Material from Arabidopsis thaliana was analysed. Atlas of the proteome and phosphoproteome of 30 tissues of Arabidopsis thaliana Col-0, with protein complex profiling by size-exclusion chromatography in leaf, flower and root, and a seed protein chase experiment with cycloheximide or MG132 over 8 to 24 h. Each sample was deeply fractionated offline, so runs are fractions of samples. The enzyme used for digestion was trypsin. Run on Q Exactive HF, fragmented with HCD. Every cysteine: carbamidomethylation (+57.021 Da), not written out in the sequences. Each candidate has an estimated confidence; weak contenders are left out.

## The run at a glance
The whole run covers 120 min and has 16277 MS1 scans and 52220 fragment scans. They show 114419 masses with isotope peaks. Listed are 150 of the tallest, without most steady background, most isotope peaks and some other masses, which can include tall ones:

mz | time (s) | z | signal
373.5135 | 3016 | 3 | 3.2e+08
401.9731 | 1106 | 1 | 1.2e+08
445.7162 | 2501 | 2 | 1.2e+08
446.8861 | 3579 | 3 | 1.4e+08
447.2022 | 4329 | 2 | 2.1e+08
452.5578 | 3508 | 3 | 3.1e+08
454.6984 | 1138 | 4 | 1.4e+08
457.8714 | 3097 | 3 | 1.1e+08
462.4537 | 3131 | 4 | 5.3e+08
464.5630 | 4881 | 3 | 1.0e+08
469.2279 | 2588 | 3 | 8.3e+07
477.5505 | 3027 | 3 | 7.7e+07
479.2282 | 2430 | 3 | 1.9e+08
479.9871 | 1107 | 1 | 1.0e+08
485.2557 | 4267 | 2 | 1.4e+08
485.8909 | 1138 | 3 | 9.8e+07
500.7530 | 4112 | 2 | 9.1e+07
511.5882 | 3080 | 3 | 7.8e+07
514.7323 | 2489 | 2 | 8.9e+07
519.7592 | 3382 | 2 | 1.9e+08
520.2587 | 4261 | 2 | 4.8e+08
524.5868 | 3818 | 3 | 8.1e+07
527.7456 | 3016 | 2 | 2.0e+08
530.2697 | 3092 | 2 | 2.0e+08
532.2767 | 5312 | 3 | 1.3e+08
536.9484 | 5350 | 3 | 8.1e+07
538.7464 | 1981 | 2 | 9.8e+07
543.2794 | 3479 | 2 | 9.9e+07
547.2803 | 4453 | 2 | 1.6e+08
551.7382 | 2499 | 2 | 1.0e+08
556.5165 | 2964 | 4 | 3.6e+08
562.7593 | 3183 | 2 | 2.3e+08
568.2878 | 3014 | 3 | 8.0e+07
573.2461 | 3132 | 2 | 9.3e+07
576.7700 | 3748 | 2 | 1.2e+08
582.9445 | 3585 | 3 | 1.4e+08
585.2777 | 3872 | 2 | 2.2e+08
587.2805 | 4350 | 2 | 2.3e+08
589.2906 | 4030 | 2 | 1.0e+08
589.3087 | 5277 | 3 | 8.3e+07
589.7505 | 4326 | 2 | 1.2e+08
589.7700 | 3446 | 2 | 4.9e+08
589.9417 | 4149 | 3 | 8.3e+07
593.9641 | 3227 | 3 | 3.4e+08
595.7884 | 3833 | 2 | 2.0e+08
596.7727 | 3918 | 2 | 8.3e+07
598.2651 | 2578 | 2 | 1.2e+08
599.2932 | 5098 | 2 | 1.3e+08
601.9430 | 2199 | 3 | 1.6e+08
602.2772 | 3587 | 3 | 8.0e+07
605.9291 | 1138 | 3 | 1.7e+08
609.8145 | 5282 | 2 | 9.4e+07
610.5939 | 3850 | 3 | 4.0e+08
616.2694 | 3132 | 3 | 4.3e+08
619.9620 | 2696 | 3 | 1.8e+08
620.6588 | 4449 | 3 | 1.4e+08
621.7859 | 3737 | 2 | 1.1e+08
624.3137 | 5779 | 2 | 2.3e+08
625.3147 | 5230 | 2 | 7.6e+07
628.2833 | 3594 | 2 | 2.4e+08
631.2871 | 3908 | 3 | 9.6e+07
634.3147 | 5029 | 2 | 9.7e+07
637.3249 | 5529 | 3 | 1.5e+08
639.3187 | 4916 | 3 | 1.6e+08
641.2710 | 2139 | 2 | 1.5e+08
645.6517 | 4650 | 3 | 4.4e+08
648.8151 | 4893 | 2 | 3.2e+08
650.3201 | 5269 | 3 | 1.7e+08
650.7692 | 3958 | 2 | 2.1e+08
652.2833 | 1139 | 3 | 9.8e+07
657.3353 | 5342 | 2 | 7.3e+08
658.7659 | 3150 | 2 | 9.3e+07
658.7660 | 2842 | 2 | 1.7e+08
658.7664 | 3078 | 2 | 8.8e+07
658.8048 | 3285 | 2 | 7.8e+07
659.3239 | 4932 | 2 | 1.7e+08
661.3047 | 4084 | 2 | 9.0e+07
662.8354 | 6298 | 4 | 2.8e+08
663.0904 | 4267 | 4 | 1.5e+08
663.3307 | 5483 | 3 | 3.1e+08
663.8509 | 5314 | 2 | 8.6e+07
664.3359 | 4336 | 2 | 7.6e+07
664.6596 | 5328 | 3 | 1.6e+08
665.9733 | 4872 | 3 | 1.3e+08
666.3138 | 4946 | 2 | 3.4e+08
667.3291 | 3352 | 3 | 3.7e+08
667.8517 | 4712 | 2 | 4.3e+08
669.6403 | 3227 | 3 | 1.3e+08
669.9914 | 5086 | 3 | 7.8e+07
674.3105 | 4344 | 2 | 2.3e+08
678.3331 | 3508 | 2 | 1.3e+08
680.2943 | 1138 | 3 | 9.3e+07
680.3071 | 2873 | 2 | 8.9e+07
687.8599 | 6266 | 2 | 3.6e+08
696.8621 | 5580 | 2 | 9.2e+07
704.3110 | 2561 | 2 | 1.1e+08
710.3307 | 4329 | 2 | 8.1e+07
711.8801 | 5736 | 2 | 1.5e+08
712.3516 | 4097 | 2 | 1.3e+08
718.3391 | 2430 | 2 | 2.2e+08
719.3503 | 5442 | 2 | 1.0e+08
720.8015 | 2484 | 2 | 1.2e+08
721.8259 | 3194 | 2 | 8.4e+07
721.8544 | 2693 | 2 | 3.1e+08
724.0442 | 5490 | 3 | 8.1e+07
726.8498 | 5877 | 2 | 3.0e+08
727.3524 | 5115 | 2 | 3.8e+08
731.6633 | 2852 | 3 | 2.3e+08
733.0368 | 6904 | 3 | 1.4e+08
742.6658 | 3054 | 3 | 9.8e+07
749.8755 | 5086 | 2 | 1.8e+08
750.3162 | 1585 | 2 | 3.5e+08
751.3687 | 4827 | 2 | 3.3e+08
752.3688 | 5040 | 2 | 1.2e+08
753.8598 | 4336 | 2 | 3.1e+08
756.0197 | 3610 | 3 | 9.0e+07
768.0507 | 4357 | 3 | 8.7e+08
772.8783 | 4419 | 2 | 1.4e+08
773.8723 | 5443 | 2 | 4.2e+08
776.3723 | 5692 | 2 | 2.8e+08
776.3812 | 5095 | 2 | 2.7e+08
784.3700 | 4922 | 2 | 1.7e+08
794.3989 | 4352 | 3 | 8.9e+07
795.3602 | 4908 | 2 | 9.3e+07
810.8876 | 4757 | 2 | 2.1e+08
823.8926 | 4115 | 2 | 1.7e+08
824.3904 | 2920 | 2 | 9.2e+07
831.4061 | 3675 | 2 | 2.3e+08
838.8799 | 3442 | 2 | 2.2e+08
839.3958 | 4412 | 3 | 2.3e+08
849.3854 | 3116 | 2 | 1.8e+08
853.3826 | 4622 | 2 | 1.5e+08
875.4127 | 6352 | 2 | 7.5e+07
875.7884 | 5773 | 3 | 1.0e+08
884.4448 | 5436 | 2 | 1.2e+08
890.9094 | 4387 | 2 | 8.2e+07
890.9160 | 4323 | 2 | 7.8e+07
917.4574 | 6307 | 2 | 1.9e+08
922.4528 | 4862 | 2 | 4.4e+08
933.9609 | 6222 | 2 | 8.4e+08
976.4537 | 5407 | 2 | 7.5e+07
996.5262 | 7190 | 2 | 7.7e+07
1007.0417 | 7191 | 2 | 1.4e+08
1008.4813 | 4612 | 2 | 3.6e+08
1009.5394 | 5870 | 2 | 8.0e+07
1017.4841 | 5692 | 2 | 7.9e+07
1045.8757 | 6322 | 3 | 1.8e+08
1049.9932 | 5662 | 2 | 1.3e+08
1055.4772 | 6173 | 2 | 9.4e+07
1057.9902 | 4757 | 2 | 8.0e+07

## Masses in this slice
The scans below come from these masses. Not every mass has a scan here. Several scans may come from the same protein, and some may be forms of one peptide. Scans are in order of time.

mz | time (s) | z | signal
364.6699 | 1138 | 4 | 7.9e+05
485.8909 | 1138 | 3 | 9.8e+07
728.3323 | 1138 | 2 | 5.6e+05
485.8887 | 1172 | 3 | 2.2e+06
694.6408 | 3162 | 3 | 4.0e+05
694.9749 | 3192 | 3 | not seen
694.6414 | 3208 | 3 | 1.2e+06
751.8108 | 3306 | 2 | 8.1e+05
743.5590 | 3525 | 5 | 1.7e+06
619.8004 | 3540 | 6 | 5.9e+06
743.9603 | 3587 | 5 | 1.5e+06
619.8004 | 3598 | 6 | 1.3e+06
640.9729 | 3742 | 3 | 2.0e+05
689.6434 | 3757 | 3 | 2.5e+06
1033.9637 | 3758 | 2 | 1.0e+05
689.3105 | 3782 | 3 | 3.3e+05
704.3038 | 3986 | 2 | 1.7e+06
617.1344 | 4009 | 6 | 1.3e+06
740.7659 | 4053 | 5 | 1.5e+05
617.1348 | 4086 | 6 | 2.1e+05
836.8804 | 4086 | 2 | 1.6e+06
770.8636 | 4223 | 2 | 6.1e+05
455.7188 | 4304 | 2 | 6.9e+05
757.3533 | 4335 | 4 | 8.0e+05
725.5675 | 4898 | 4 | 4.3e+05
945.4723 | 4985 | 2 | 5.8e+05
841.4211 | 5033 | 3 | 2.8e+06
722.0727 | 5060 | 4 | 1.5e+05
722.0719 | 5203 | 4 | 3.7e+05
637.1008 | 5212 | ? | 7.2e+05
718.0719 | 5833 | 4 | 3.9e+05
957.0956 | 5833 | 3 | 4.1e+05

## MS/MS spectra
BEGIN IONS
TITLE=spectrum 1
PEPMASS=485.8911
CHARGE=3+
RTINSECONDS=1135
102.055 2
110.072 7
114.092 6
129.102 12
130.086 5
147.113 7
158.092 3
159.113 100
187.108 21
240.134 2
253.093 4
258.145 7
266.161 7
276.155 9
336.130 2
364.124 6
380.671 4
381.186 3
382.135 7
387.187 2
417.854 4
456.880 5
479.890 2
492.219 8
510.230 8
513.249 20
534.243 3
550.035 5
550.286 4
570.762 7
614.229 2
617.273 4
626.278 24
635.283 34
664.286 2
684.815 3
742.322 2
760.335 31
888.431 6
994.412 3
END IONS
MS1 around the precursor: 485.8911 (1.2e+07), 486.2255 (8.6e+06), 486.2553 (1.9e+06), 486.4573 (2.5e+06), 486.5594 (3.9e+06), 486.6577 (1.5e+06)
Peptide: SVEDHKPEEEEK (secure)
Source protein: Dehydrin ERD10 (ERD10, P42759)
Assignments:
- immonium E, 102.055
- immonium H, 110.072
- y(1)-H2O, 129.102
- y(1)-NH3, 130.086
- y(1), 147.113
- a(2), 159.113
- b(2), 187.108
- DH internal, 253.093
- y(2)-H2O, 258.145
- HK internal, 266.161
- y(2), 276.155
- EDH-H2O internal, 364.124
- y(6)^2, 380.671
- DHK internal, 381.186
- EDH internal, 382.135
- y(3)-H2O, 387.187
- y(11)^3, 456.880
- prec-H2O^3, 479.890
- EDHK internal, 510.230
- y(8)^2, 513.249
- y(4), 534.243
- y(9)^2, 570.762
- PEEEE internal, 614.229
- y(10)-H2O^2, 626.278
- y(10)^2, 635.283
- y(11)^2, 684.815
- y(6)-H2O, 742.322
- y(6), 760.335
- y(7), 888.431

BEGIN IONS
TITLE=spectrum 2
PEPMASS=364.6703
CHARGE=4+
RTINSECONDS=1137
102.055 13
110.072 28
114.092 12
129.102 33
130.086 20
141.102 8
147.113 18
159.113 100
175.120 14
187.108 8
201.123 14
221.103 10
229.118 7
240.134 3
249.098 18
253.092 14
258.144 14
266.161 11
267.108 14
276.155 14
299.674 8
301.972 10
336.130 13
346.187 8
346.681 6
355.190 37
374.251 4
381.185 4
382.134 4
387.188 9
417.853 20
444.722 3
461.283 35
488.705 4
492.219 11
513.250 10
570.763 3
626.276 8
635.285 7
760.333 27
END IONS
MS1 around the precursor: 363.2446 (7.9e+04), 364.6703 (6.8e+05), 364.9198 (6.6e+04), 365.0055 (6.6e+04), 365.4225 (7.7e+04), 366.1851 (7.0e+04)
The same neutral mass as scan 1, in a different charge state and at about the same time. Recurring here: scan 1's b(2), y(1), y(2), y(6), y(8)^2, y(9)^2 and y(10)^2.
Peptide: SVEDHKPEEEEK (secure)
Source protein: Dehydrin ERD10 (ERD10, P42759)
Assignments:
- immonium E, 102.055
- immonium H, 110.072
- y(1)-H2O, 129.102
- y(1)-NH3, 130.086
- y(1), 147.113
- a(2), 159.113
- b(2), 187.108
- VE-CO internal, 201.123
- VE internal, 229.118
- DH internal, 253.092
- y(2)-H2O, 258.144
- HK internal, 266.161
- y(2), 276.155
- EDH internal, 382.134
- y(3)-H2O, 387.188
- y(7)^2, 444.722
- y(8)^2, 513.250
- y(9)^2, 570.763
- y(10)-H2O^2, 626.276
- y(10)^2, 635.285
- y(6), 760.333

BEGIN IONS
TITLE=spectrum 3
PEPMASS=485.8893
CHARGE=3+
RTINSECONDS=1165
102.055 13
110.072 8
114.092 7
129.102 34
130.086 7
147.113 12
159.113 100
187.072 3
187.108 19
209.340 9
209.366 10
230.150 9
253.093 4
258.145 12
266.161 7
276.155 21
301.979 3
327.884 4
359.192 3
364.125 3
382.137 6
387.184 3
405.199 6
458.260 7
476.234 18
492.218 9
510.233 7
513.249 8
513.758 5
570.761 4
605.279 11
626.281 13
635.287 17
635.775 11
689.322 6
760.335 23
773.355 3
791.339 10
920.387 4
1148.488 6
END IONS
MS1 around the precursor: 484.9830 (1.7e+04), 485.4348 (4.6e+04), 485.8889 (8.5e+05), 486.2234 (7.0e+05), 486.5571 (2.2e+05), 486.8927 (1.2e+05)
The same precursor as scan 1. Recurring here: scan 1's b(2), y(1), y(2), y(6), y(8)^2, y(9)^2 and y(10)^2.
Peptide: SVEDHKPEEEEK (secure)
Source protein: Dehydrin ERD10 (ERD10, P42759)
Assignments:
- immonium E, 102.055
- immonium H, 110.072
- y(1)-H2O, 129.102
- y(1)-NH3, 130.086
- y(1), 147.113
- a(2), 159.113
- b(2), 187.108
- DH internal, 253.093
- y(2)-H2O, 258.145
- HK internal, 266.161
- y(2), 276.155
- EDH-H2O internal, 364.125
- EDH internal, 382.137
- y(3)-H2O, 387.184
- y(3), 405.199
- EDHK internal, 510.233
- y(8)^2, 513.249
- y(9)^2, 570.761
- y(10)-H2O^2, 626.281
- y(10)^2, 635.287
- y(6), 760.335

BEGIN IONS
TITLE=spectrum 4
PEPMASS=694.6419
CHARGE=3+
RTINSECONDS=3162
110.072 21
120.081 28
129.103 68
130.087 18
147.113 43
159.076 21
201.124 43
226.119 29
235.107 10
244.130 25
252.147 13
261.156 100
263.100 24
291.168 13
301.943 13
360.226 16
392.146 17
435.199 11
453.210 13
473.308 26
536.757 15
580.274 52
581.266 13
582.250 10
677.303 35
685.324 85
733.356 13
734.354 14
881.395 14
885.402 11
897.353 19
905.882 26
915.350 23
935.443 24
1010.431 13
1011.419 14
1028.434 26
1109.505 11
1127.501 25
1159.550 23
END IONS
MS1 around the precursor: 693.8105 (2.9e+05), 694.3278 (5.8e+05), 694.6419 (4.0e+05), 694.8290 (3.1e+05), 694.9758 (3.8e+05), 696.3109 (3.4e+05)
Peptide: TGLGGM(+15.99)DN(+0.98)GYTIDHNVESGK (favoured)
Source protein: Serine/threonine-protein phosphatase 7 (PP7, Q9FN02), if the peptide is right
Assignments:
- immonium H, 110.072
- y(1)-H2O, 129.103
- y(1)-NH3, 130.087
- y(1), 147.113
- b(2), 159.076
- y(3), 291.168
- y(8), 885.402
- y(17)^2, 905.882

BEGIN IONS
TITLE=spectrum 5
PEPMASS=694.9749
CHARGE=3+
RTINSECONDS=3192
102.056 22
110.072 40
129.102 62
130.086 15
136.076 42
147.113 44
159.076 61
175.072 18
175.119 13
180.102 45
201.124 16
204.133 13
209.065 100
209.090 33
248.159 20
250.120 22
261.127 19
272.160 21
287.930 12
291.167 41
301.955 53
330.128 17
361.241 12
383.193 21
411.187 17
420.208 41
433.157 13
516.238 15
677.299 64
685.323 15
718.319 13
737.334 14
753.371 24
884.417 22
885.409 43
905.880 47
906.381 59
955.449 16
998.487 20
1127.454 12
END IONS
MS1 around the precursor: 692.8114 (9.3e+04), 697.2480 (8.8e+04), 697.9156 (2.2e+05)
Peptide: TGLGGM(+15.99)DN(+0.98)GYTIDHNVESGK as its M+1 isotope (probable)
Source protein: Serine/threonine-protein phosphatase 7 (PP7, Q9FN02)
Assignments:
- immonium E, 102.056
- immonium H, 110.072
- y(1)-H2O, 129.102
- y(1)-NH3, 130.086
- immonium Y, 136.076
- y(1), 147.113
- b(2), 159.076
- y(2), 204.133
- b(3), 272.160
- y(3), 291.167
- y(4), 420.208
- y(8), 885.409
- y(17)^2, 905.880
- y(17)^2 iso1, 906.381
- y(9), 998.487

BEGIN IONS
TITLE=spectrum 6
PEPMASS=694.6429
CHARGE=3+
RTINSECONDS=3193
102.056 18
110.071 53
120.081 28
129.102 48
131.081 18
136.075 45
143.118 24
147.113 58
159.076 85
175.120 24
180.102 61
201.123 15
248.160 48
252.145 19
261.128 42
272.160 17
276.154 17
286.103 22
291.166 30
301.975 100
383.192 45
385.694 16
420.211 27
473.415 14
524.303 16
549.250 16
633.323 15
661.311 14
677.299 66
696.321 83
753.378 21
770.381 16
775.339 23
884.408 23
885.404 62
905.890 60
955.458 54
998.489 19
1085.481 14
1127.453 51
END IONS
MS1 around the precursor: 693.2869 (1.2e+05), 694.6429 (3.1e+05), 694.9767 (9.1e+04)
Peptide: TGLGGM(+15.99)DN(+0.98)GYTIDHNVESGK (probable)
Source protein: Serine/threonine-protein phosphatase 7 (PP7, Q9FN02)
Assignments:
- immonium E, 102.056
- immonium H, 110.071
- y(1)-H2O, 129.102
- a(2), 131.081
- immonium Y, 136.075
- y(1), 147.113
- b(2), 159.076
- b(3), 272.160
- y(3), 291.166
- y(7)^2, 385.694
- y(4), 420.211
- y(6), 633.323
- y(7), 770.381
- y(14)^2, 775.339
- y(8), 885.404
- y(17)^2, 905.890
- y(9), 998.489

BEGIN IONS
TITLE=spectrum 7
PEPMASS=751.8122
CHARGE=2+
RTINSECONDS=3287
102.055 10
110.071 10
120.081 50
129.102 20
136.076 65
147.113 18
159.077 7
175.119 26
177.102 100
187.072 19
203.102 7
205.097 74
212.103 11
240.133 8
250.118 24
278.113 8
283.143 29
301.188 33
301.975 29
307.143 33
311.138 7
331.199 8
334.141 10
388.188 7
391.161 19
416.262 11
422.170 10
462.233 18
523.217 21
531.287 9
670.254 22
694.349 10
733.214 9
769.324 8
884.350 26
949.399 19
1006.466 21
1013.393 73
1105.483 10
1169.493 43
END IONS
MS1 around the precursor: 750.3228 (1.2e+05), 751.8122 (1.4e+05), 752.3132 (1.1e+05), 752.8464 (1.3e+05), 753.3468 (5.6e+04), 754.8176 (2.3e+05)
Peptide: GFEGVEDVM(+15.99)TDCK (secure)
Source protein: Heavy metal-associated isoprenylated plant protein 7 (HIPP07, Q9C5D3)
Assignments:
- immonium E, 102.055
- immonium F, 120.081
- y(1)-H2O, 129.102
- y(1), 147.113
- EG-CO internal, 159.077
- a(2), 177.102
- EG internal, 187.072
- b(2), 205.097
- y(2), 307.143
- b(3), 334.141
- b(4), 391.161
- y(3), 422.170
- y(4), 523.217
- y(5), 670.254
- y(6), 769.324
- y(7), 884.350
- y(8)-CH4SO, 949.399
- y(8), 1013.393
- y(10)-CH4SO, 1105.483

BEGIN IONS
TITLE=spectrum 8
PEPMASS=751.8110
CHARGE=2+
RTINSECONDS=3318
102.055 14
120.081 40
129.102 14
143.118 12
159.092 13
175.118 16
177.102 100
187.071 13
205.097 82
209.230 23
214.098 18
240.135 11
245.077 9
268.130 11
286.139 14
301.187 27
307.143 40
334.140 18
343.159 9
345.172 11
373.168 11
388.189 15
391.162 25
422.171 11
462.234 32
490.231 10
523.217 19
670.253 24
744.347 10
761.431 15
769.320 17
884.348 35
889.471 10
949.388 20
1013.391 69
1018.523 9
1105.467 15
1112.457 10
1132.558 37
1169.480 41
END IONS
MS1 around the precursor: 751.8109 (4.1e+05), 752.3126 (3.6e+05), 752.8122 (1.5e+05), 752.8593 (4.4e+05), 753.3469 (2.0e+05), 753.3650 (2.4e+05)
Same precursor as scan 7. Shared peaks include scan 7's b(4), y(2), y(3), y(4), y(5), y(6), y(7) and y(8).
Peptide: GFEGVEDVM(+15.99)TDCK (secure)
Source protein: Heavy metal-associated isoprenylated plant protein 7 (HIPP07, Q9C5D3)
Assignments:
- immonium E, 102.055
- immonium F, 120.081
- y(1)-H2O, 129.102
- a(2), 177.102
- EG internal, 187.071
- b(2), 205.097
- ED internal, 245.077
- EGV-H2O internal, 268.130
- EGV internal, 286.139
- y(2), 307.143
- b(3), 334.140
- b(4), 391.162
- y(3), 422.171
- a(5), 462.234
- b(5), 490.231
- y(4), 523.217
- y(5), 670.253
- y(6), 769.320
- y(7), 884.348
- y(8)-CH4SO, 949.388
- y(8), 1013.391
- y(9), 1112.457
- y(10), 1169.480

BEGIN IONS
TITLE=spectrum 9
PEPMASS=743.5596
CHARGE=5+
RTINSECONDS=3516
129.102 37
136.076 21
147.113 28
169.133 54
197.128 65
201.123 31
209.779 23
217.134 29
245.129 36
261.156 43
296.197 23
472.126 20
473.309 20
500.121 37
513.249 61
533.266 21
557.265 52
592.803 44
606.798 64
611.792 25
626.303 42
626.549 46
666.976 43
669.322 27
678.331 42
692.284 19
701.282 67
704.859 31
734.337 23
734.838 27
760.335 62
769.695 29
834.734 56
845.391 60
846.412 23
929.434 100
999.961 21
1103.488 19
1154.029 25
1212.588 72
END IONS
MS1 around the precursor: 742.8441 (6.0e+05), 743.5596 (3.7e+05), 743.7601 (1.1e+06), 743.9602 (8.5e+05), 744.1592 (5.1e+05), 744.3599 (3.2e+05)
Compared with scan 2, this peptide measures about 2258.11 Da heavier. Recurring here: scan 2's y(1), y(6) and y(8)^2.
Peptide: FPLGEKPGGDDVPVVTTM(+15.99)PAPHSVEDHKPEEEEK (probable)
Source protein: Dehydrin ERD10 (ERD10, P42759)
Assignments:
- y(1)-H2O, 129.102
- y(1), 147.113
- VP-CO internal, 169.133
- VP internal, 197.128
- VT internal, 201.123
- a(2), 217.134
- b(2), 245.129
- VPV internal, 296.197
- y(8)^2, 513.249
- b(11)^2, 557.265
- b(12)^2, 606.798
- b(14)^2, 704.859
- y(6), 760.335
- y(22)^3, 834.734
- y(14)^2, 845.391
- y(16)^2, 929.434
- b(12), 1212.588

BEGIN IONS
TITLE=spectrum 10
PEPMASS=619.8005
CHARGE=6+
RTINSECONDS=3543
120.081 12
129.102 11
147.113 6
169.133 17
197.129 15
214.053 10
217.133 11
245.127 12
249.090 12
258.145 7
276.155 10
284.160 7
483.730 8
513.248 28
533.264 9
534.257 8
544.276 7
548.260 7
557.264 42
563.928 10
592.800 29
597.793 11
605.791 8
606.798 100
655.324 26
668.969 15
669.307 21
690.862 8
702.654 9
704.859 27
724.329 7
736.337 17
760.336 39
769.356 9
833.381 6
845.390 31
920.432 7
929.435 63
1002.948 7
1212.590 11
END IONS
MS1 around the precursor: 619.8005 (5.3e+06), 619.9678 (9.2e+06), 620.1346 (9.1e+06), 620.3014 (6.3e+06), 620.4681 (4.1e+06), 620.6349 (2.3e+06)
Same neutral mass as scan 9, in a different charge state and at about the same time. Recurring here: scan 9's b(12), b(12)^2, b(14)^2, y(1), y(6), y(8)^2, y(14)^2 and y(16)^2.
Peptide: FPLGEKPGGDDVPVVTTM(+15.99)PAPHSVEDHKPEEEEK (probable)
Source protein: Dehydrin ERD10 (ERD10, P42759)
Assignments:
- immonium F, 120.081
- y(1)-H2O, 129.102
- y(1), 147.113
- VP-CO internal, 169.133
- VP internal, 197.129
- a(2), 217.133
- b(2), 245.127
- TM(+15.99) internal, 249.090
- y(2)-H2O, 258.145
- y(2), 276.155
- y(8)^2, 513.248
- b(5), 544.276
- b(11)-H2O^2, 548.260
- b(11)^2, 557.264
- y(14)^3, 563.928
- b(12)-H2O^2, 597.793
- b(12)^2, 606.798
- b(13)^2, 655.324
- y(17)^3, 668.969
- y(17)^3 iso1, 669.307
- y(18)^3, 702.654
- b(14)^2, 704.859
- y(19)^3, 736.337
- y(6), 760.336
- y(20)^3, 769.356
- y(14)^2, 845.390
- y(16)^2, 929.435
- y(17)^2, 1002.948
- b(12), 1212.590

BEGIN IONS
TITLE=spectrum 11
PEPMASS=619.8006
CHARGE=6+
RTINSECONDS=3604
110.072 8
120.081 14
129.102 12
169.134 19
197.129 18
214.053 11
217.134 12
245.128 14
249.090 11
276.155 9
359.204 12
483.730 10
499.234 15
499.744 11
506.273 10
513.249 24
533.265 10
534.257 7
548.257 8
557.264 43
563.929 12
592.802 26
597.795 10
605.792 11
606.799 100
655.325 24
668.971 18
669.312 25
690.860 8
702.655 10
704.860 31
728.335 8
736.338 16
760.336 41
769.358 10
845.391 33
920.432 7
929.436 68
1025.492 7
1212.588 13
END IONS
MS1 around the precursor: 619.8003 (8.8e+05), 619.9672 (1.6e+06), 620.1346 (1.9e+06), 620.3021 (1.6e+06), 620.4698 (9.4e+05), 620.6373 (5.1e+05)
Same precursor as scan 10. Shared peaks include that scan's y(8)^2, y(14)^2, y(14)^3, y(16)^2, y(17)^3, y(18)^3, y(19)^3 and y(20)^3.
Peptide: FPLGEKPGGDDVPVVTTM(+15.99)PAPHSVEDHKPEEEEK (probable)
Source protein: Dehydrin ERD10 (ERD10, P42759)
Assignments:
- immonium H, 110.072
- immonium F, 120.081
- y(1)-H2O, 129.102
- VP-CO internal, 169.134
- VP internal, 197.129
- a(2), 217.134
- b(2), 245.128
- TM(+15.99) internal, 249.090
- y(2), 276.155
- y(8)^2, 513.249
- b(11)-H2O^2, 548.257
- b(11)^2, 557.264
- y(14)^3, 563.929
- b(12)-H2O^2, 597.795
- b(12)^2, 606.799
- b(13)^2, 655.325
- y(17)^3, 668.971
- y(18)^3, 702.655
- b(14)^2, 704.860
- y(12)^2, 728.335
- y(19)^3, 736.338
- y(6), 760.336
- y(20)^3, 769.358
- y(14)^2, 845.391
- y(16)^2, 929.436
- y(8), 1025.492
- b(12), 1212.588

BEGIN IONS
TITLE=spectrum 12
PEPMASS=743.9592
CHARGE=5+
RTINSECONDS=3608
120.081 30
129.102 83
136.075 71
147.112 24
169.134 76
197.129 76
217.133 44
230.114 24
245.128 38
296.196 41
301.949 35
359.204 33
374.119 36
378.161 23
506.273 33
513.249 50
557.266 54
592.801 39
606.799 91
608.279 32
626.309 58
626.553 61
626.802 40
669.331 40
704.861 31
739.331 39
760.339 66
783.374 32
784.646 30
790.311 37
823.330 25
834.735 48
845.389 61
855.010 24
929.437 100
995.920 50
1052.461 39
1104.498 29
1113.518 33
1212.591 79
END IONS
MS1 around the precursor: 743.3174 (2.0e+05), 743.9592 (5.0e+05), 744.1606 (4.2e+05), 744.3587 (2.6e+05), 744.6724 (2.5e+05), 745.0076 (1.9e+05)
Peptide: FPLGEKPGGDDVPVVTTM(+15.99)PAPHSVEDHKPEEEEK as its M+2 isotope (probable)
Source protein: Dehydrin ERD10 (ERD10, P42759)
Assignments:
- immonium F, 120.081
- y(1)-H2O, 129.102
- y(1), 147.112
- VP-CO internal, 169.134
- VP internal, 197.129
- a(2), 217.133
- b(2), 245.128
- VPV internal, 296.196
- y(8)^2, 513.249
- b(11)^2, 557.266
- b(12)^2, 606.799
- b(14)^2, 704.861
- y(6), 760.339
- y(22)^3, 834.735
- y(14)^2, 845.389
- y(16)^2, 929.437
- b(11), 1113.518
- b(12), 1212.591

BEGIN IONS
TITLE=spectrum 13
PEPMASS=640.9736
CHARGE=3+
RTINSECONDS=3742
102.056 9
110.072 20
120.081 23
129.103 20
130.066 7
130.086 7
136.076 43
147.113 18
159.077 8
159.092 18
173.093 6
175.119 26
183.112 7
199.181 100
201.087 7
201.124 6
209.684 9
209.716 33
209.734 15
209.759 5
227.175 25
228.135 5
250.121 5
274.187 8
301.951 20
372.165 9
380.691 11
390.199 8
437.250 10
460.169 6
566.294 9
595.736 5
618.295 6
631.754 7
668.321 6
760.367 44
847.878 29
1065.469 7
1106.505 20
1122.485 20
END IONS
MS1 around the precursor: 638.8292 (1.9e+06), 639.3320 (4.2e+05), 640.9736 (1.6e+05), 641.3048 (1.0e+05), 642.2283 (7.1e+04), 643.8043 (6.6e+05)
Peptide: LIGTEGDIGSW(+31.99)GHEYVR (probable)
Source protein: 26S proteasome non-ATPase regulatory subunit 2 homolog A (RPN1A, Q9SIV2)
Assignments:
- immonium E, 102.056
- immonium H, 110.072
- immonium Y, 136.076
- GT internal, 159.077
- immonium W, 159.092
- y(1), 175.119
- a(2), 199.181
- b(2), 227.175
- y(2), 274.187
- y(6)^2, 380.691
- y(3), 437.250
- y(4), 566.294
- y(10)^2, 618.295
- b(7)-H2O, 668.321
- y(6), 760.367
- y(15)^2, 847.878
- y(8), 1065.469
- y(9), 1122.485

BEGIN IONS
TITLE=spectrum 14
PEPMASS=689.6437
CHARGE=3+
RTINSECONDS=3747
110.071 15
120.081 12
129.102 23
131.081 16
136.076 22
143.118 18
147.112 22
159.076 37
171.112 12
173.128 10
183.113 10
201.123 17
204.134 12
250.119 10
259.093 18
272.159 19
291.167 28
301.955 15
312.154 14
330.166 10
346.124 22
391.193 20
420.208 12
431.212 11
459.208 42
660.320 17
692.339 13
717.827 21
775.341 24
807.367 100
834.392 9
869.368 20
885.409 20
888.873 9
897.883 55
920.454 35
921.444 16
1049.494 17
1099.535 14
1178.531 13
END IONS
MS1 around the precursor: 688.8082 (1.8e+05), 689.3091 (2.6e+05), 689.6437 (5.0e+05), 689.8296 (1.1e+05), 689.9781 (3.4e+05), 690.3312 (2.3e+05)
Peptide: TGLGGMDN(+0.98)GYTIDHNVESGK as its M+1 isotope (probable)
Source protein: Serine/threonine-protein phosphatase 7 (PP7, Q9FN02)
Assignments:
- immonium H, 110.071
- y(1)-H2O, 129.102
- a(2), 131.081
- immonium Y, 136.076
- GL-CO internal, 143.118
- y(1), 147.112
- b(2), 159.076
- GL internal, 171.112
- y(2), 204.134
- b(3), 272.159
- y(3), 291.167
- TID-H2O internal, 312.154
- TID internal, 330.166
- y(4), 420.208
- y(12)^2, 660.320
- y(13)^2, 717.827
- y(14)^2, 775.341
- y(16)^2, 869.368
- y(8), 885.409
- y(17)-H2O^2, 888.873
- y(17)^2, 897.883
- y(10), 1099.535

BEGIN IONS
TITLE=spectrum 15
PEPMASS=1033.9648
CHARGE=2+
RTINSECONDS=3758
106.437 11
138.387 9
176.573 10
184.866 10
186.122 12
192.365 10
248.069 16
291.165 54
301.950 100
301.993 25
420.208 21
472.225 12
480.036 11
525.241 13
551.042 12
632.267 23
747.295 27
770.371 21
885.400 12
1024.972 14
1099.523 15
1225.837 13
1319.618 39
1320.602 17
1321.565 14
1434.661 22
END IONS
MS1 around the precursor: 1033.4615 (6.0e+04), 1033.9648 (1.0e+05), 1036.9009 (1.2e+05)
Peptide: TGLGGMDN(+0.98)GYTIDHNVESGK as its M+1 isotope (probable)
Source protein: Serine/threonine-protein phosphatase 7 (PP7, Q9FN02)
Assignments:
- y(2)-H2O, 186.122
- y(3), 291.165
- y(4), 420.208
- b(7), 632.267
- b(8), 747.295
- y(7), 770.371
- y(8), 885.400
- y(10), 1099.523
- y(12), 1319.618
- y(13), 1434.661

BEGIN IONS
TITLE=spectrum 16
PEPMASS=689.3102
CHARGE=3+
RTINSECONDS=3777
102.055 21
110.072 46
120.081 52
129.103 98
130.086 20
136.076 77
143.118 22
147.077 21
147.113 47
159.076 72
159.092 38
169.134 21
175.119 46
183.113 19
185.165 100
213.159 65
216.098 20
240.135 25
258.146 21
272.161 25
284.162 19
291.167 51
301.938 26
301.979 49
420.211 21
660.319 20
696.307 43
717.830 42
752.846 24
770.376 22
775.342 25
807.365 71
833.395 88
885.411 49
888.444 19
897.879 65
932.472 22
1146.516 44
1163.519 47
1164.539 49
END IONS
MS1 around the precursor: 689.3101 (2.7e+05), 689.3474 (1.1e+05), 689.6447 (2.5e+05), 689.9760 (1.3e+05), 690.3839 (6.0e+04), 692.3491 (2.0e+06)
Relative to scan 6, the neutral mass is about 16.00 Da lighter. Shared peaks include that scan's b(2), b(3), y(1), y(3), y(4), y(7), y(8) and y(14)^2. Shifted by that mass, divided by the ion's charge: scan 6's y(17)^2 to 897.879.
Peptide: TGLGGMDN(+0.98)GYTIDHNVESGK (secure)
Source protein: Serine/threonine-protein phosphatase 7 (PP7, Q9FN02)
Assignments:
- immonium E, 102.055
- immonium H, 110.072
- y(1)-H2O, 129.103
- y(1)-NH3, 130.086
- immonium Y, 136.076
- y(1), 147.113
- b(2), 159.076
- b(3), 272.161
- y(3), 291.167
- y(4), 420.211
- y(12)^2, 660.319
- y(13)^2, 717.830
- y(7), 770.376
- y(14)^2, 775.342
- y(8), 885.411
- y(17)^2, 897.879

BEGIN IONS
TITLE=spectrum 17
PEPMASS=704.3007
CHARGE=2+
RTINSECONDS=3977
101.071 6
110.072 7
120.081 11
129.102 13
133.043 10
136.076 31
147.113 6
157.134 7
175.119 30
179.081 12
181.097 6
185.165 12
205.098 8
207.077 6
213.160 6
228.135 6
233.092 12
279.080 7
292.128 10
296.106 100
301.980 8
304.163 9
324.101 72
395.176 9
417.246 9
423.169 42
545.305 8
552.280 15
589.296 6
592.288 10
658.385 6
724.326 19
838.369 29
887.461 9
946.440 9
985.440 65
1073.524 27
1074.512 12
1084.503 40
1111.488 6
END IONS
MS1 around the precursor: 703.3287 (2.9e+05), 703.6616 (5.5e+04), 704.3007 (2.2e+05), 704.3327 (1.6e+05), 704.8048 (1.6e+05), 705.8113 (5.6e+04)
Peptide: CYVFNGDYVDR (secure)
Source protein: Serine/threonine-protein phosphatase 7 (PP7, Q9FN02)
Assignments:
- immonium F, 120.081
- a(1), 133.043
- immonium Y, 136.076
- y(1), 175.119
- a(2), 296.106
- b(2), 324.101
- a(3), 395.176
- b(3), 423.169
- y(4), 552.280
- y(6), 724.326
- y(7), 838.369
- y(8), 985.440
- y(9), 1084.503

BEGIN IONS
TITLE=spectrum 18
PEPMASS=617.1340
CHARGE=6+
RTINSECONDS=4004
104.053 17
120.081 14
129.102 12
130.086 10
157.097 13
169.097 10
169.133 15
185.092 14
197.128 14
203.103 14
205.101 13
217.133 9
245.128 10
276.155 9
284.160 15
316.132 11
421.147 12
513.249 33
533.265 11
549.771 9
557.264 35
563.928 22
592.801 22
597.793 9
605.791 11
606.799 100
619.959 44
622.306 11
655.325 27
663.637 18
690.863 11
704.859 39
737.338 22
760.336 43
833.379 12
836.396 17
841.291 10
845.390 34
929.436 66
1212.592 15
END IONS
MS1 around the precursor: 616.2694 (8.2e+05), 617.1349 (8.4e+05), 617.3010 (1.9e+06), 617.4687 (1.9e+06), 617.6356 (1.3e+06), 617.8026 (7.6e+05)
Compared with scan 10, this peptide measures about 16.00 Da lighter. The peaks in common include that scan's b(13)^2, b(14)^2, y(2), y(6), y(8)^2, y(14)^2, y(14)^3 and y(16)^2. Shifted by that mass, divided by the ion's charge: scan 10's y(17)^3 to 663.637.
Peptide: FPLGEKPGGDDVPVVTTMPAPHSVEDHKPEEEEK (probable)
Source protein: Dehydrin ERD10 (ERD10, P42759)
Assignments:
- immonium M, 104.053
- immonium F, 120.081
- y(1)-H2O, 129.102
- y(1)-NH3, 130.086
- PA internal, 169.097
- VP-CO internal, 169.133
- VP internal, 197.128
- y(3)^2, 203.103
- a(2), 217.133
- b(2), 245.128
- y(2), 276.155
- y(8)^2, 513.249
- b(11)^2, 557.264
- y(14)^3, 563.928
- b(12)-H2O^2, 597.793
- b(12)^2, 606.799
- y(16)^3, 619.959
- b(13)^2, 655.325
- y(17)^3, 663.637
- b(14)^2, 704.859
- y(6), 760.336
- y(14)^2, 845.390
- y(16)^2, 929.436
- b(12), 1212.592

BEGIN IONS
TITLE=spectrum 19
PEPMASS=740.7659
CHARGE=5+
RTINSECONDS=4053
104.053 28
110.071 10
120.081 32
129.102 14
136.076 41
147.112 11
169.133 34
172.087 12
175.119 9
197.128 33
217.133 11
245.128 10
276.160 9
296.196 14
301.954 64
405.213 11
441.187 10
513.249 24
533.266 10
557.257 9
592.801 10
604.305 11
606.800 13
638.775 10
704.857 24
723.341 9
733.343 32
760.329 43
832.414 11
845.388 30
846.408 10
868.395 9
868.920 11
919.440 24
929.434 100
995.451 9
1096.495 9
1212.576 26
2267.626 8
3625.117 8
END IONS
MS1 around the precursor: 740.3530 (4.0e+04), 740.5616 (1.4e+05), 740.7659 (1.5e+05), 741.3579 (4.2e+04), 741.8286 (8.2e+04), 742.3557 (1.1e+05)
Peptide: FPLGEKPGGDDVPVVTTMPAPHSVEDHKPEEEEK as its M+2 isotope (probable)
Source protein: Dehydrin ERD10 (ERD10, P42759)
Assignments:
- immonium M, 104.053
- immonium H, 110.071
- immonium F, 120.081
- y(1)-H2O, 129.102
- y(1), 147.112
- VP-CO internal, 169.133
- VP internal, 197.128
- a(2), 217.133
- b(2), 245.128
- y(2), 276.160
- VPV internal, 296.196
- b(8)-NH3^2, 405.213
- y(8)^2, 513.249
- b(11)^2, 557.257
- b(12)^2, 606.800
- b(14)^2, 704.857
- y(6), 760.329
- y(14)^2, 845.388
- y(16)^2, 929.434
- b(11)-NH3, 1096.495
- b(12), 1212.576

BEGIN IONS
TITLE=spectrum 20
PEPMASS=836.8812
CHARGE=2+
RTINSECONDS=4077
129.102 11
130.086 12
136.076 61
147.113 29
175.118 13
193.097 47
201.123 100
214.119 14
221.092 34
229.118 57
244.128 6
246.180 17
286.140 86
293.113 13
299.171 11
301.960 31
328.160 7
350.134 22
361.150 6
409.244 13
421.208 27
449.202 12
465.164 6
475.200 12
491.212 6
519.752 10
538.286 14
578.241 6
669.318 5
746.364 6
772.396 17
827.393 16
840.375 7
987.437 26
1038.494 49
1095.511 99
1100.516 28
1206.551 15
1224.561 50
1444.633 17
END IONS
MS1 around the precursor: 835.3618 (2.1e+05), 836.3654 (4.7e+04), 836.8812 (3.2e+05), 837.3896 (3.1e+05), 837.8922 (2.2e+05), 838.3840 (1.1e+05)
Peptide: DIGYEGPNGTMEYVK (secure)
Source protein: soluble epoxide hydrolase (AT9943_LOCUS13297, A0A7G2ERS0)
Assignments:
- y(1)-H2O, 129.102
- y(1)-NH3, 130.086
- immonium Y, 136.076
- y(1), 147.113
- GY-CO internal, 193.097
- a(2), 201.123
- GY internal, 221.092
- b(2), 229.118
- y(2), 246.180
- b(3), 286.140
- YE internal, 293.113
- GYE internal, 350.134
- y(3), 409.244
- a(4), 421.208
- b(4), 449.202
- y(9)^2, 519.752
- y(4), 538.286
- b(5), 578.241
- y(5), 669.318
- y(7), 827.393
- y(9), 1038.494
- y(10), 1095.511
- y(11)-H2O, 1206.551
- y(11), 1224.561
- y(13), 1444.633

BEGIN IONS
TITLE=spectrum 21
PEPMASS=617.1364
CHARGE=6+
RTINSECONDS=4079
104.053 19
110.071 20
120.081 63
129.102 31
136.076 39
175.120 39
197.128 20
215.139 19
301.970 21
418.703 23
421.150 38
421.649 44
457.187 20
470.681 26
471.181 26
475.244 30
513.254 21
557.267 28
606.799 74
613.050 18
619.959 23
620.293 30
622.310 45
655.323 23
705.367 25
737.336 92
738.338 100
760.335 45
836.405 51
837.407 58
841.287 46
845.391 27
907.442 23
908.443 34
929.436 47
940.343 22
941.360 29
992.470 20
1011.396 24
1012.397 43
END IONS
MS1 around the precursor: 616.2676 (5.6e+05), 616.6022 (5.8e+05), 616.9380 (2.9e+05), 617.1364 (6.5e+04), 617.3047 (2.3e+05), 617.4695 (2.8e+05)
Same precursor as scan 18. Shared peaks include scan 18's b(11)^2, b(12)^2, b(13)^2, y(6), y(8)^2, y(14)^2, y(16)^2 and y(16)^3.
Peptide: FPLGEKPGGDDVPVVTTMPAPHSVEDHKPEEEEK (uncertain)
Source protein: Dehydrin ERD10 (ERD10, P42759), if the peptide is right
Assignments:
- immonium M, 104.053
- immonium H, 110.071
- immonium F, 120.081
- y(1)-H2O, 129.102
- y(8)^2, 513.254
- b(11)^2, 557.267
- b(12)^2, 606.799
- y(16)^3, 619.959
- y(16)^3 iso1, 620.293
- b(13)^2, 655.323
- y(6), 760.335
- y(14)^2, 845.391
- y(16)^2, 929.436
Likely co-fragmented peptide: CENHNADVAVDFYHR, charge 3, m/z 616.27; its peaks: y(1) 175.120, y(3) 475.244, y(4) 622.310, y(5) 737.336, y(6) 836.405, b(7) 841.287, y(7) 907.442, b(9) 1011.396

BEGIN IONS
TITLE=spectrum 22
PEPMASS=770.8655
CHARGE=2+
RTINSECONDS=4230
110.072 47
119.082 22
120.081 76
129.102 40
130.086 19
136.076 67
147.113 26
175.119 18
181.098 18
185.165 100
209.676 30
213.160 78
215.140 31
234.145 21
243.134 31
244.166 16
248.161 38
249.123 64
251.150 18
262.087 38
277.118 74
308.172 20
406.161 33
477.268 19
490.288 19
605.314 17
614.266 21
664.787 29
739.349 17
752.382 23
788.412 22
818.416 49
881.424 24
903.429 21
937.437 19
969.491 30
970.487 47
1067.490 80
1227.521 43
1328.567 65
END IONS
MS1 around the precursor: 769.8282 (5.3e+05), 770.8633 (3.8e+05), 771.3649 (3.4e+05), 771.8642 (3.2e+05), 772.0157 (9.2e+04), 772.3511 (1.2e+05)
Peptide: VLTCGEEFDLETK (secure)
Source protein: At1g14330/F14L17_7 (At1g14330, Q9M9S9)
Assignments:
- immonium F, 120.081
- y(1)-H2O, 129.102
- y(1)-NH3, 130.086
- y(1), 147.113
- a(2), 185.165
- b(2), 213.160
- LT internal, 215.140
- LE internal, 243.134
- y(2), 248.161
- EF-CO internal, 249.123
- TC internal, 262.087
- EF internal, 277.118
- EEF internal, 406.161
- y(4), 490.288
- y(5), 605.314
- y(10)^2, 614.266
- y(11)^2, 664.787
- y(6), 752.382
- y(7), 881.424
- y(9), 1067.490
- y(10), 1227.521
- y(11), 1328.567

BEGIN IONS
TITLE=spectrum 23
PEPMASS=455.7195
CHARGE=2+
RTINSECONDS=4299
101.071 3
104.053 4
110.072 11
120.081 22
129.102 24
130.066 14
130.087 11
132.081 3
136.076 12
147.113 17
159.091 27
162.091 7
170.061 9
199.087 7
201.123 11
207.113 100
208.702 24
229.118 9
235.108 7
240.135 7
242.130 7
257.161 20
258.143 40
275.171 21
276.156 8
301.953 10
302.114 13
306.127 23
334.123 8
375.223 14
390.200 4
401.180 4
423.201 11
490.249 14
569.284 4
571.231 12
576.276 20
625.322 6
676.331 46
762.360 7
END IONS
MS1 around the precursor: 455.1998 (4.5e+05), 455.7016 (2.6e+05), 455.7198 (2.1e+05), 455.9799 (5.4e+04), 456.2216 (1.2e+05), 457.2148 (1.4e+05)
Peptide: SFWDVEK (secure)
Source protein: Pectinesterase inhibitor 5 (PMEI5, Q9SIC6)
Assignments:
- immonium F, 120.081
- y(1)-H2O, 129.102
- y(1)-NH3, 130.087
- y(1), 147.113
- immonium W, 159.091
- VE-CO internal, 201.123
- a(2), 207.113
- VE internal, 229.118
- b(2), 235.108
- y(2)-H2O, 258.143
- y(2), 276.156
- WD internal, 302.114
- y(3), 375.223
- WDV internal, 401.180
- y(4), 490.249
- y(5), 676.331

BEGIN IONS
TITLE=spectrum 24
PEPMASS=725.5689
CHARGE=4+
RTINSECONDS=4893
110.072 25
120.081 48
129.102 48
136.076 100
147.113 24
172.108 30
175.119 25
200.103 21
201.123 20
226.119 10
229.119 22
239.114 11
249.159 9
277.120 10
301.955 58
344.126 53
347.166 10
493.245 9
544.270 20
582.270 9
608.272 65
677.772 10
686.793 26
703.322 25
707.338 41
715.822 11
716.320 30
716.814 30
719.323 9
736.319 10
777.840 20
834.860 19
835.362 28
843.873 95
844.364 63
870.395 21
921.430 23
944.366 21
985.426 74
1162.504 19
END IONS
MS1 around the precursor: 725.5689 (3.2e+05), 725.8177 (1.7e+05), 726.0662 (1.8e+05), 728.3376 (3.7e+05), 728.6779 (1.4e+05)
Peptide: HTNAYLDCHLM(+15.99)VTNPMDYVDQM(+15.99)AK (probable)
Source protein: ribulose-phosphate 3-epimerase (AT9943_LOCUS4496, A0A7G2E5Z7)
Assignments:
- immonium H, 110.072
- y(1)-H2O, 129.102
- immonium Y, 136.076
- y(1), 147.113
- y(2)-NH3, 201.123
- LD internal, 229.119
- b(2), 239.114
- PMD internal, 344.126
- y(4), 493.245
- y(5)-CH4SO, 544.270
- y(5), 608.272
- b(11)^2, 686.793
- y(6), 707.338
- b(12)^2, 736.319
- b(13)-H2O^2, 777.840
- b(14)-H2O^2, 834.860
- b(14)-NH3^2, 835.362
- b(14)^2, 843.873
- y(7), 870.395
- y(8)-CH4SO, 921.430
- y(8), 985.426

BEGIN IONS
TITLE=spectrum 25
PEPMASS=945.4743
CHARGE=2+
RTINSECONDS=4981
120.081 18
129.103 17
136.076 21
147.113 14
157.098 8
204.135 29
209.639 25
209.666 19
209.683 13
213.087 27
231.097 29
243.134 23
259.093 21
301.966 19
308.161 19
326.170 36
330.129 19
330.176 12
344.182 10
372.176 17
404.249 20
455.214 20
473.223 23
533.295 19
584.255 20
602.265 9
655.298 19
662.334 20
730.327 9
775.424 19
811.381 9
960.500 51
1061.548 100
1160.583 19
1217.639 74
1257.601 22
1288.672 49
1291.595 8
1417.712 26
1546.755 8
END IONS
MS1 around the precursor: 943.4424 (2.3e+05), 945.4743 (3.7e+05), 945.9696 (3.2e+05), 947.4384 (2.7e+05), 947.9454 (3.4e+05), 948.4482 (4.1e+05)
Peptide: ETIEEAGVTGQLEESLGK (secure)
Source protein: Nudix hydrolase 21, chloroplastic (NUDT21, Q8VY81)
Assignments:
- y(1)-H2O, 129.103
- y(1), 147.113
- GV internal, 157.098
- y(2), 204.135
- b(2)-H2O, 213.087
- b(2), 231.097
- IE internal, 243.134
- EE internal, 259.093
- b(3)-H2O, 326.170
- EEA internal, 330.129
- b(3), 344.182
- IEE internal, 372.176
- y(4), 404.249
- b(4)-H2O, 455.214
- b(4), 473.223
- y(5), 533.295
- b(5)-H2O, 584.255
- b(5), 602.265
- b(6)-H2O, 655.298
- y(6), 662.334
- b(7), 730.327
- y(7), 775.424
- b(8)-H2O, 811.381
- y(9), 960.500
- y(10), 1061.548
- y(12), 1217.639
- y(13), 1288.672
- y(14), 1417.712
- y(15), 1546.755

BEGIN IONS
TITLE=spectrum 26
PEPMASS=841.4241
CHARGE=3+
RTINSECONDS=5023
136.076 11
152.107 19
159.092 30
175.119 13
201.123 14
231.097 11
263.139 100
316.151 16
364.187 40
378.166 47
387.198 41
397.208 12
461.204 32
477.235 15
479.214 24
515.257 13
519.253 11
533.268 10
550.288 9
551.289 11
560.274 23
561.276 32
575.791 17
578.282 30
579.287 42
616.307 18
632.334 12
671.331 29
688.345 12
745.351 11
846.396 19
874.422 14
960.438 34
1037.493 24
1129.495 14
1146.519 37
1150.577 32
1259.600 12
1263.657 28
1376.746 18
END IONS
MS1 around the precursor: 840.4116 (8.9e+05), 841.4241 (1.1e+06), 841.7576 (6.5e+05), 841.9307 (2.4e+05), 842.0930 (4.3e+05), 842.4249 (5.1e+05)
Peptide: IVATHTDSPDILIWNTETQPDR (secure)
Source protein: WD-40 repeat-containing protein MSI5 (MSI5, Q9SU78)
Assignments:
- immonium W, 159.092
- y(1), 175.119
- TE internal, 231.097
- y(3), 387.198
- y(4), 515.257
- b(10)^2, 519.253
- b(11)^2, 575.791
- y(5), 616.307
- b(12)^2, 632.334
- y(6), 745.351
- y(7), 846.396
- y(8), 960.438
- b(10), 1037.493
- y(9)-NH3, 1129.495
- y(9), 1146.519
- b(11), 1150.577
- y(10), 1259.600
- b(12), 1263.657
- b(13), 1376.746

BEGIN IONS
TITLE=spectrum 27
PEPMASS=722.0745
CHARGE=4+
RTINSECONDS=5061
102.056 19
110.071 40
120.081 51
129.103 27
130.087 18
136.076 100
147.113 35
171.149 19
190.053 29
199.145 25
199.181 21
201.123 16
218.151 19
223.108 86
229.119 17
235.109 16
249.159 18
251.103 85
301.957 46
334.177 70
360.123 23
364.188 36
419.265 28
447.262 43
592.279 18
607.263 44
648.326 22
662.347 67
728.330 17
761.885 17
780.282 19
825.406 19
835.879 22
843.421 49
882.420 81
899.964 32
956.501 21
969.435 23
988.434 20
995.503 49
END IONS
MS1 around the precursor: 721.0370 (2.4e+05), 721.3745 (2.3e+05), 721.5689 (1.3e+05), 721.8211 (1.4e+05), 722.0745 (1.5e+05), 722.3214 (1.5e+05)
Peptide: HTNAYLDCHLMVTNPM(+15.99)DYVDQMAK as its M+2 isotope (probable)
Source protein: ribulose-phosphate 3-epimerase (AT9943_LOCUS4496, A0A7G2E5Z7)
Assignments:
- immonium H, 110.071
- y(1)-H2O, 129.103
- y(1)-NH3, 130.087
- immonium Y, 136.076
- y(1), 147.113
- y(2)-NH3, 201.123
- y(2), 218.151
- PM(+15.99)D internal, 360.123
- y(5), 592.279
- y(10)^2, 607.263
- b(12)^2, 728.330
- b(14)^2, 835.879
- y(8), 969.435

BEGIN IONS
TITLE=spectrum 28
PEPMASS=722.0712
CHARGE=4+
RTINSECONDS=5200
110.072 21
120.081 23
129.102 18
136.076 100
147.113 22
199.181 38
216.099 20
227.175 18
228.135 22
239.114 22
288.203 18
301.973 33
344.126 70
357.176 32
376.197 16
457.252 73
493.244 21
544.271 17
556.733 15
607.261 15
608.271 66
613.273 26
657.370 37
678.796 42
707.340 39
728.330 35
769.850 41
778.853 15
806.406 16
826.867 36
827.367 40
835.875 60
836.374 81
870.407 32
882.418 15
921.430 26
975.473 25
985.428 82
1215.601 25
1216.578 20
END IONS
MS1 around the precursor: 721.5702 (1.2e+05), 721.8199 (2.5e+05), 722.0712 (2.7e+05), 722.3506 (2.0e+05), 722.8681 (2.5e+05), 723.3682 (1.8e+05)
Peptide: HTNAYLDCHLMVTNPMDYVDQM(+15.99)AK as its M+2 isotope (secure)
Source protein: ribulose-phosphate 3-epimerase (AT9943_LOCUS4496, A0A7G2E5Z7)
Assignments:
- immonium H, 110.072
- y(1)-H2O, 129.102
- immonium Y, 136.076
- y(1), 147.113
- TN internal, 216.099
- b(2), 239.114
- PMD internal, 344.126
- y(4), 493.244
- y(5)-CH4SO, 544.271
- b(9)^2, 556.733
- y(10)^2, 607.261
- y(5), 608.271
- b(10)^2, 613.273
- b(11)^2, 678.796
- y(6), 707.340
- b(12)^2, 728.330
- b(13)-H2O^2, 769.850
- b(13)^2, 778.853
- y(7)-CH4SO, 806.406
- b(14)-H2O^2, 826.867
- b(14)-NH3^2, 827.367
- b(14)^2, 835.875
- b(14)^2 iso1, 836.374
- y(7), 870.407
- y(8)-CH4SO, 921.430
- y(8), 985.428

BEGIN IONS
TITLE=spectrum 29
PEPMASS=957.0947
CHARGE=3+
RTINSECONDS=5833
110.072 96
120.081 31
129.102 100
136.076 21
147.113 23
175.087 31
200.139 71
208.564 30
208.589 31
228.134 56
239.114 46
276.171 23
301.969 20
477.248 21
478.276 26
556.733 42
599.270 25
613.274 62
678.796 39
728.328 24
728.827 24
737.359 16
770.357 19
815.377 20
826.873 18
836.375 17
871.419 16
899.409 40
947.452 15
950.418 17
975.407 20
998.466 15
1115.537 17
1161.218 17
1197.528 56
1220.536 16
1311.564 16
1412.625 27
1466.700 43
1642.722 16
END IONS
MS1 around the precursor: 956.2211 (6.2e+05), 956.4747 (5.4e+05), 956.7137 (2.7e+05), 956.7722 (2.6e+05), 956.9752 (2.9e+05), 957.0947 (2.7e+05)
Peptide: HTNAYLDCHLMVTNPMDYVDQMAK as its M+2 isotope (probable)
Source protein: ribulose-phosphate 3-epimerase (AT9943_LOCUS4496, A0A7G2E5Z7)
Assignments:
- immonium H, 110.072
- y(1)-H2O, 129.102
- immonium Y, 136.076
- y(1), 147.113
- y(2)-H2O, 200.139
- b(2), 239.114
- y(4), 477.248
- b(9)^2, 556.733
- y(10)^2, 599.270
- b(10)^2, 613.274
- b(11)^2, 678.796
- b(12)^2, 728.328
- b(12)^2 iso1, 728.827
- b(7), 815.377
- b(14)-H2O^2, 826.873
- prec-H2O^3, 950.418
- b(8), 975.407
- y(10), 1197.528
- y(11), 1311.564
- y(12), 1412.625
- y(14), 1642.722

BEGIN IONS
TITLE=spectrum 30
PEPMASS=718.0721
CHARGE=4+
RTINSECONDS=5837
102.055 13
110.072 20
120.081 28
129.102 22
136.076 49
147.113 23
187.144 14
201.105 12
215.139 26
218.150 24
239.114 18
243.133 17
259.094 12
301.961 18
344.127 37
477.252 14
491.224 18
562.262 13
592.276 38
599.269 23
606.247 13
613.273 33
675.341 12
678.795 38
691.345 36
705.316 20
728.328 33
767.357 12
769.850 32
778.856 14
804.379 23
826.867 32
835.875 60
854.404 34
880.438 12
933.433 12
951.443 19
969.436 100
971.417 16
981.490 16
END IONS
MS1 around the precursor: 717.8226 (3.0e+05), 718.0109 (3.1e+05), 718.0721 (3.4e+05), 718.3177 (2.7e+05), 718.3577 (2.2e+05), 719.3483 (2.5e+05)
Peptide: HTNAYLDCHLMVTNPMDYVDQMAK as its M+2 isotope (secure)
Source protein: ribulose-phosphate 3-epimerase (AT9943_LOCUS4496, A0A7G2E5Z7)
Assignments:
- immonium H, 110.072
- y(1)-H2O, 129.102
- immonium Y, 136.076
- y(1), 147.113
- y(2), 218.150
- b(2), 239.114
- PMD internal, 344.127
- y(4), 477.252
- y(5), 592.276
- y(10)^2, 599.269
- b(10)^2, 613.273
- b(11)^2, 678.795
- y(6), 691.345
- b(12)^2, 728.328
- b(13)-H2O^2, 769.850
- b(13)^2, 778.856
- b(14)-H2O^2, 826.867
- b(14)^2, 835.875
- y(7), 854.404
- y(8), 969.436

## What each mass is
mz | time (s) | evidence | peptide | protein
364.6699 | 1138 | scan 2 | SVEDHKPEEEEK | ERD10
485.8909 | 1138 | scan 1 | SVEDHKPEEEEK | ERD10
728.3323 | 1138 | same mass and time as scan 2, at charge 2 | SVEDHKPEEEEK | ERD10
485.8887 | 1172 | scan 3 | SVEDHKPEEEEK | ERD10
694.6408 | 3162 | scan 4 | TGLGGM(+15.99)DN(+0.98)GYTIDHNVESGK (uncertain) | PP7, if the peptide is right
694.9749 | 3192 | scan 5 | TGLGGM(+15.99)DN(+0.98)GYTIDHNVESGK as its M+1 isotope | PP7
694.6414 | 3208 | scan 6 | TGLGGM(+15.99)DN(+0.98)GYTIDHNVESGK | PP7
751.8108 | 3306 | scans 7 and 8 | GFEGVEDVM(+15.99)TDCK | HIPP07
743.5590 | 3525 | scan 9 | FPLGEKPGGDDVPVVTTM(+15.99)PAPHSVEDHKPEEEEK | ERD10
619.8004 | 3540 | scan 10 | FPLGEKPGGDDVPVVTTM(+15.99)PAPHSVEDHKPEEEEK | ERD10
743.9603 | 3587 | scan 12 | FPLGEKPGGDDVPVVTTM(+15.99)PAPHSVEDHKPEEEEK as its M+2 isotope | ERD10
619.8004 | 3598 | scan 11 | FPLGEKPGGDDVPVVTTM(+15.99)PAPHSVEDHKPEEEEK | ERD10
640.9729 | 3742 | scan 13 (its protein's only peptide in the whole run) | LIGTEGDIGSW(+31.99)GHEYVR | RPN1A (rests on one peptide)
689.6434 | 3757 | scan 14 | TGLGGMDN(+0.98)GYTIDHNVESGK as its M+1 isotope | PP7
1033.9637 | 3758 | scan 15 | TGLGGMDN(+0.98)GYTIDHNVESGK as its M+1 isotope | PP7
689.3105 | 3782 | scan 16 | TGLGGMDN(+0.98)GYTIDHNVESGK | PP7
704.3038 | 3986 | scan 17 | CYVFNGDYVDR | PP7
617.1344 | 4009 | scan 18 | FPLGEKPGGDDVPVVTTMPAPHSVEDHKPEEEEK | ERD10
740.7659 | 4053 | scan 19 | FPLGEKPGGDDVPVVTTMPAPHSVEDHKPEEEEK as its M+2 isotope | ERD10
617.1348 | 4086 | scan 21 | FPLGEKPGGDDVPVVTTMPAPHSVEDHKPEEEEK (uncertain) | ERD10, if the peptide is right
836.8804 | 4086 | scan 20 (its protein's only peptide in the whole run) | DIGYEGPNGTMEYVK | soluble epoxide hydrolase (A0A7G2ERS0) (rests on one peptide)
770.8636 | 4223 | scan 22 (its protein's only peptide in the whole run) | VLTCGEEFDLETK | At1g14330/F14L17_7 (Q9M9S9) (rests on one peptide)
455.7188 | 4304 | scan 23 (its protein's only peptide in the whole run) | SFWDVEK | PMEI5 (rests on one peptide)
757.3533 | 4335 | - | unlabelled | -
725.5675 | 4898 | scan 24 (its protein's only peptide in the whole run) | HTNAYLDCHLM(+15.99)VTNPMDYVDQM(+15.99)AK | ribulose-phosphate 3-epimerase (A0A7G2E5Z7) (rests on one peptide)
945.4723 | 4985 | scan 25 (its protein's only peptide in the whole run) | ETIEEAGVTGQLEESLGK | NUDT21 (rests on one peptide)
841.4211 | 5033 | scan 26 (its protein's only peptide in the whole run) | IVATHTDSPDILIWNTETQPDR | MSI5 (rests on one peptide)
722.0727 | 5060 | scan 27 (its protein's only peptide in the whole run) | HTNAYLDCHLMVTNPM(+15.99)DYVDQMAK as its M+2 isotope | ribulose-phosphate 3-epimerase (A0A7G2E5Z7) (rests on one peptide)
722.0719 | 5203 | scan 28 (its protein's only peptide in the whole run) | HTNAYLDCHLMVTNPMDYVDQM(+15.99)AK as its M+2 isotope | ribulose-phosphate 3-epimerase (A0A7G2E5Z7) (rests on one peptide)
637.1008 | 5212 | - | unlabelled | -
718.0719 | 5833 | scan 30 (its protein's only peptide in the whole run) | HTNAYLDCHLMVTNPMDYVDQMAK as its M+2 isotope | ribulose-phosphate 3-epimerase (A0A7G2E5Z7) (rests on one peptide)
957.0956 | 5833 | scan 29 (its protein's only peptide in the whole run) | HTNAYLDCHLMVTNPMDYVDQMAK as its M+2 isotope | ribulose-phosphate 3-epimerase (A0A7G2E5Z7) (rests on one peptide)

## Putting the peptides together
- Scans 1, 2, 3, 9, 10, 11, 12, 18 and 19: 2 peptides of Dehydrin ERD10 (ERD10, P42759). These scans cover residues 154-187 of its 260 residues. Scan 21 may belong here too.
- Scans 5, 6, 14, 15, 16 and 17: 2 peptides of Serine/threonine-protein phosphatase 7 (PP7, Q9FN02). These scans cover residues 107-117 and 313-332 of its 413 residues. Scan 4 may belong here too.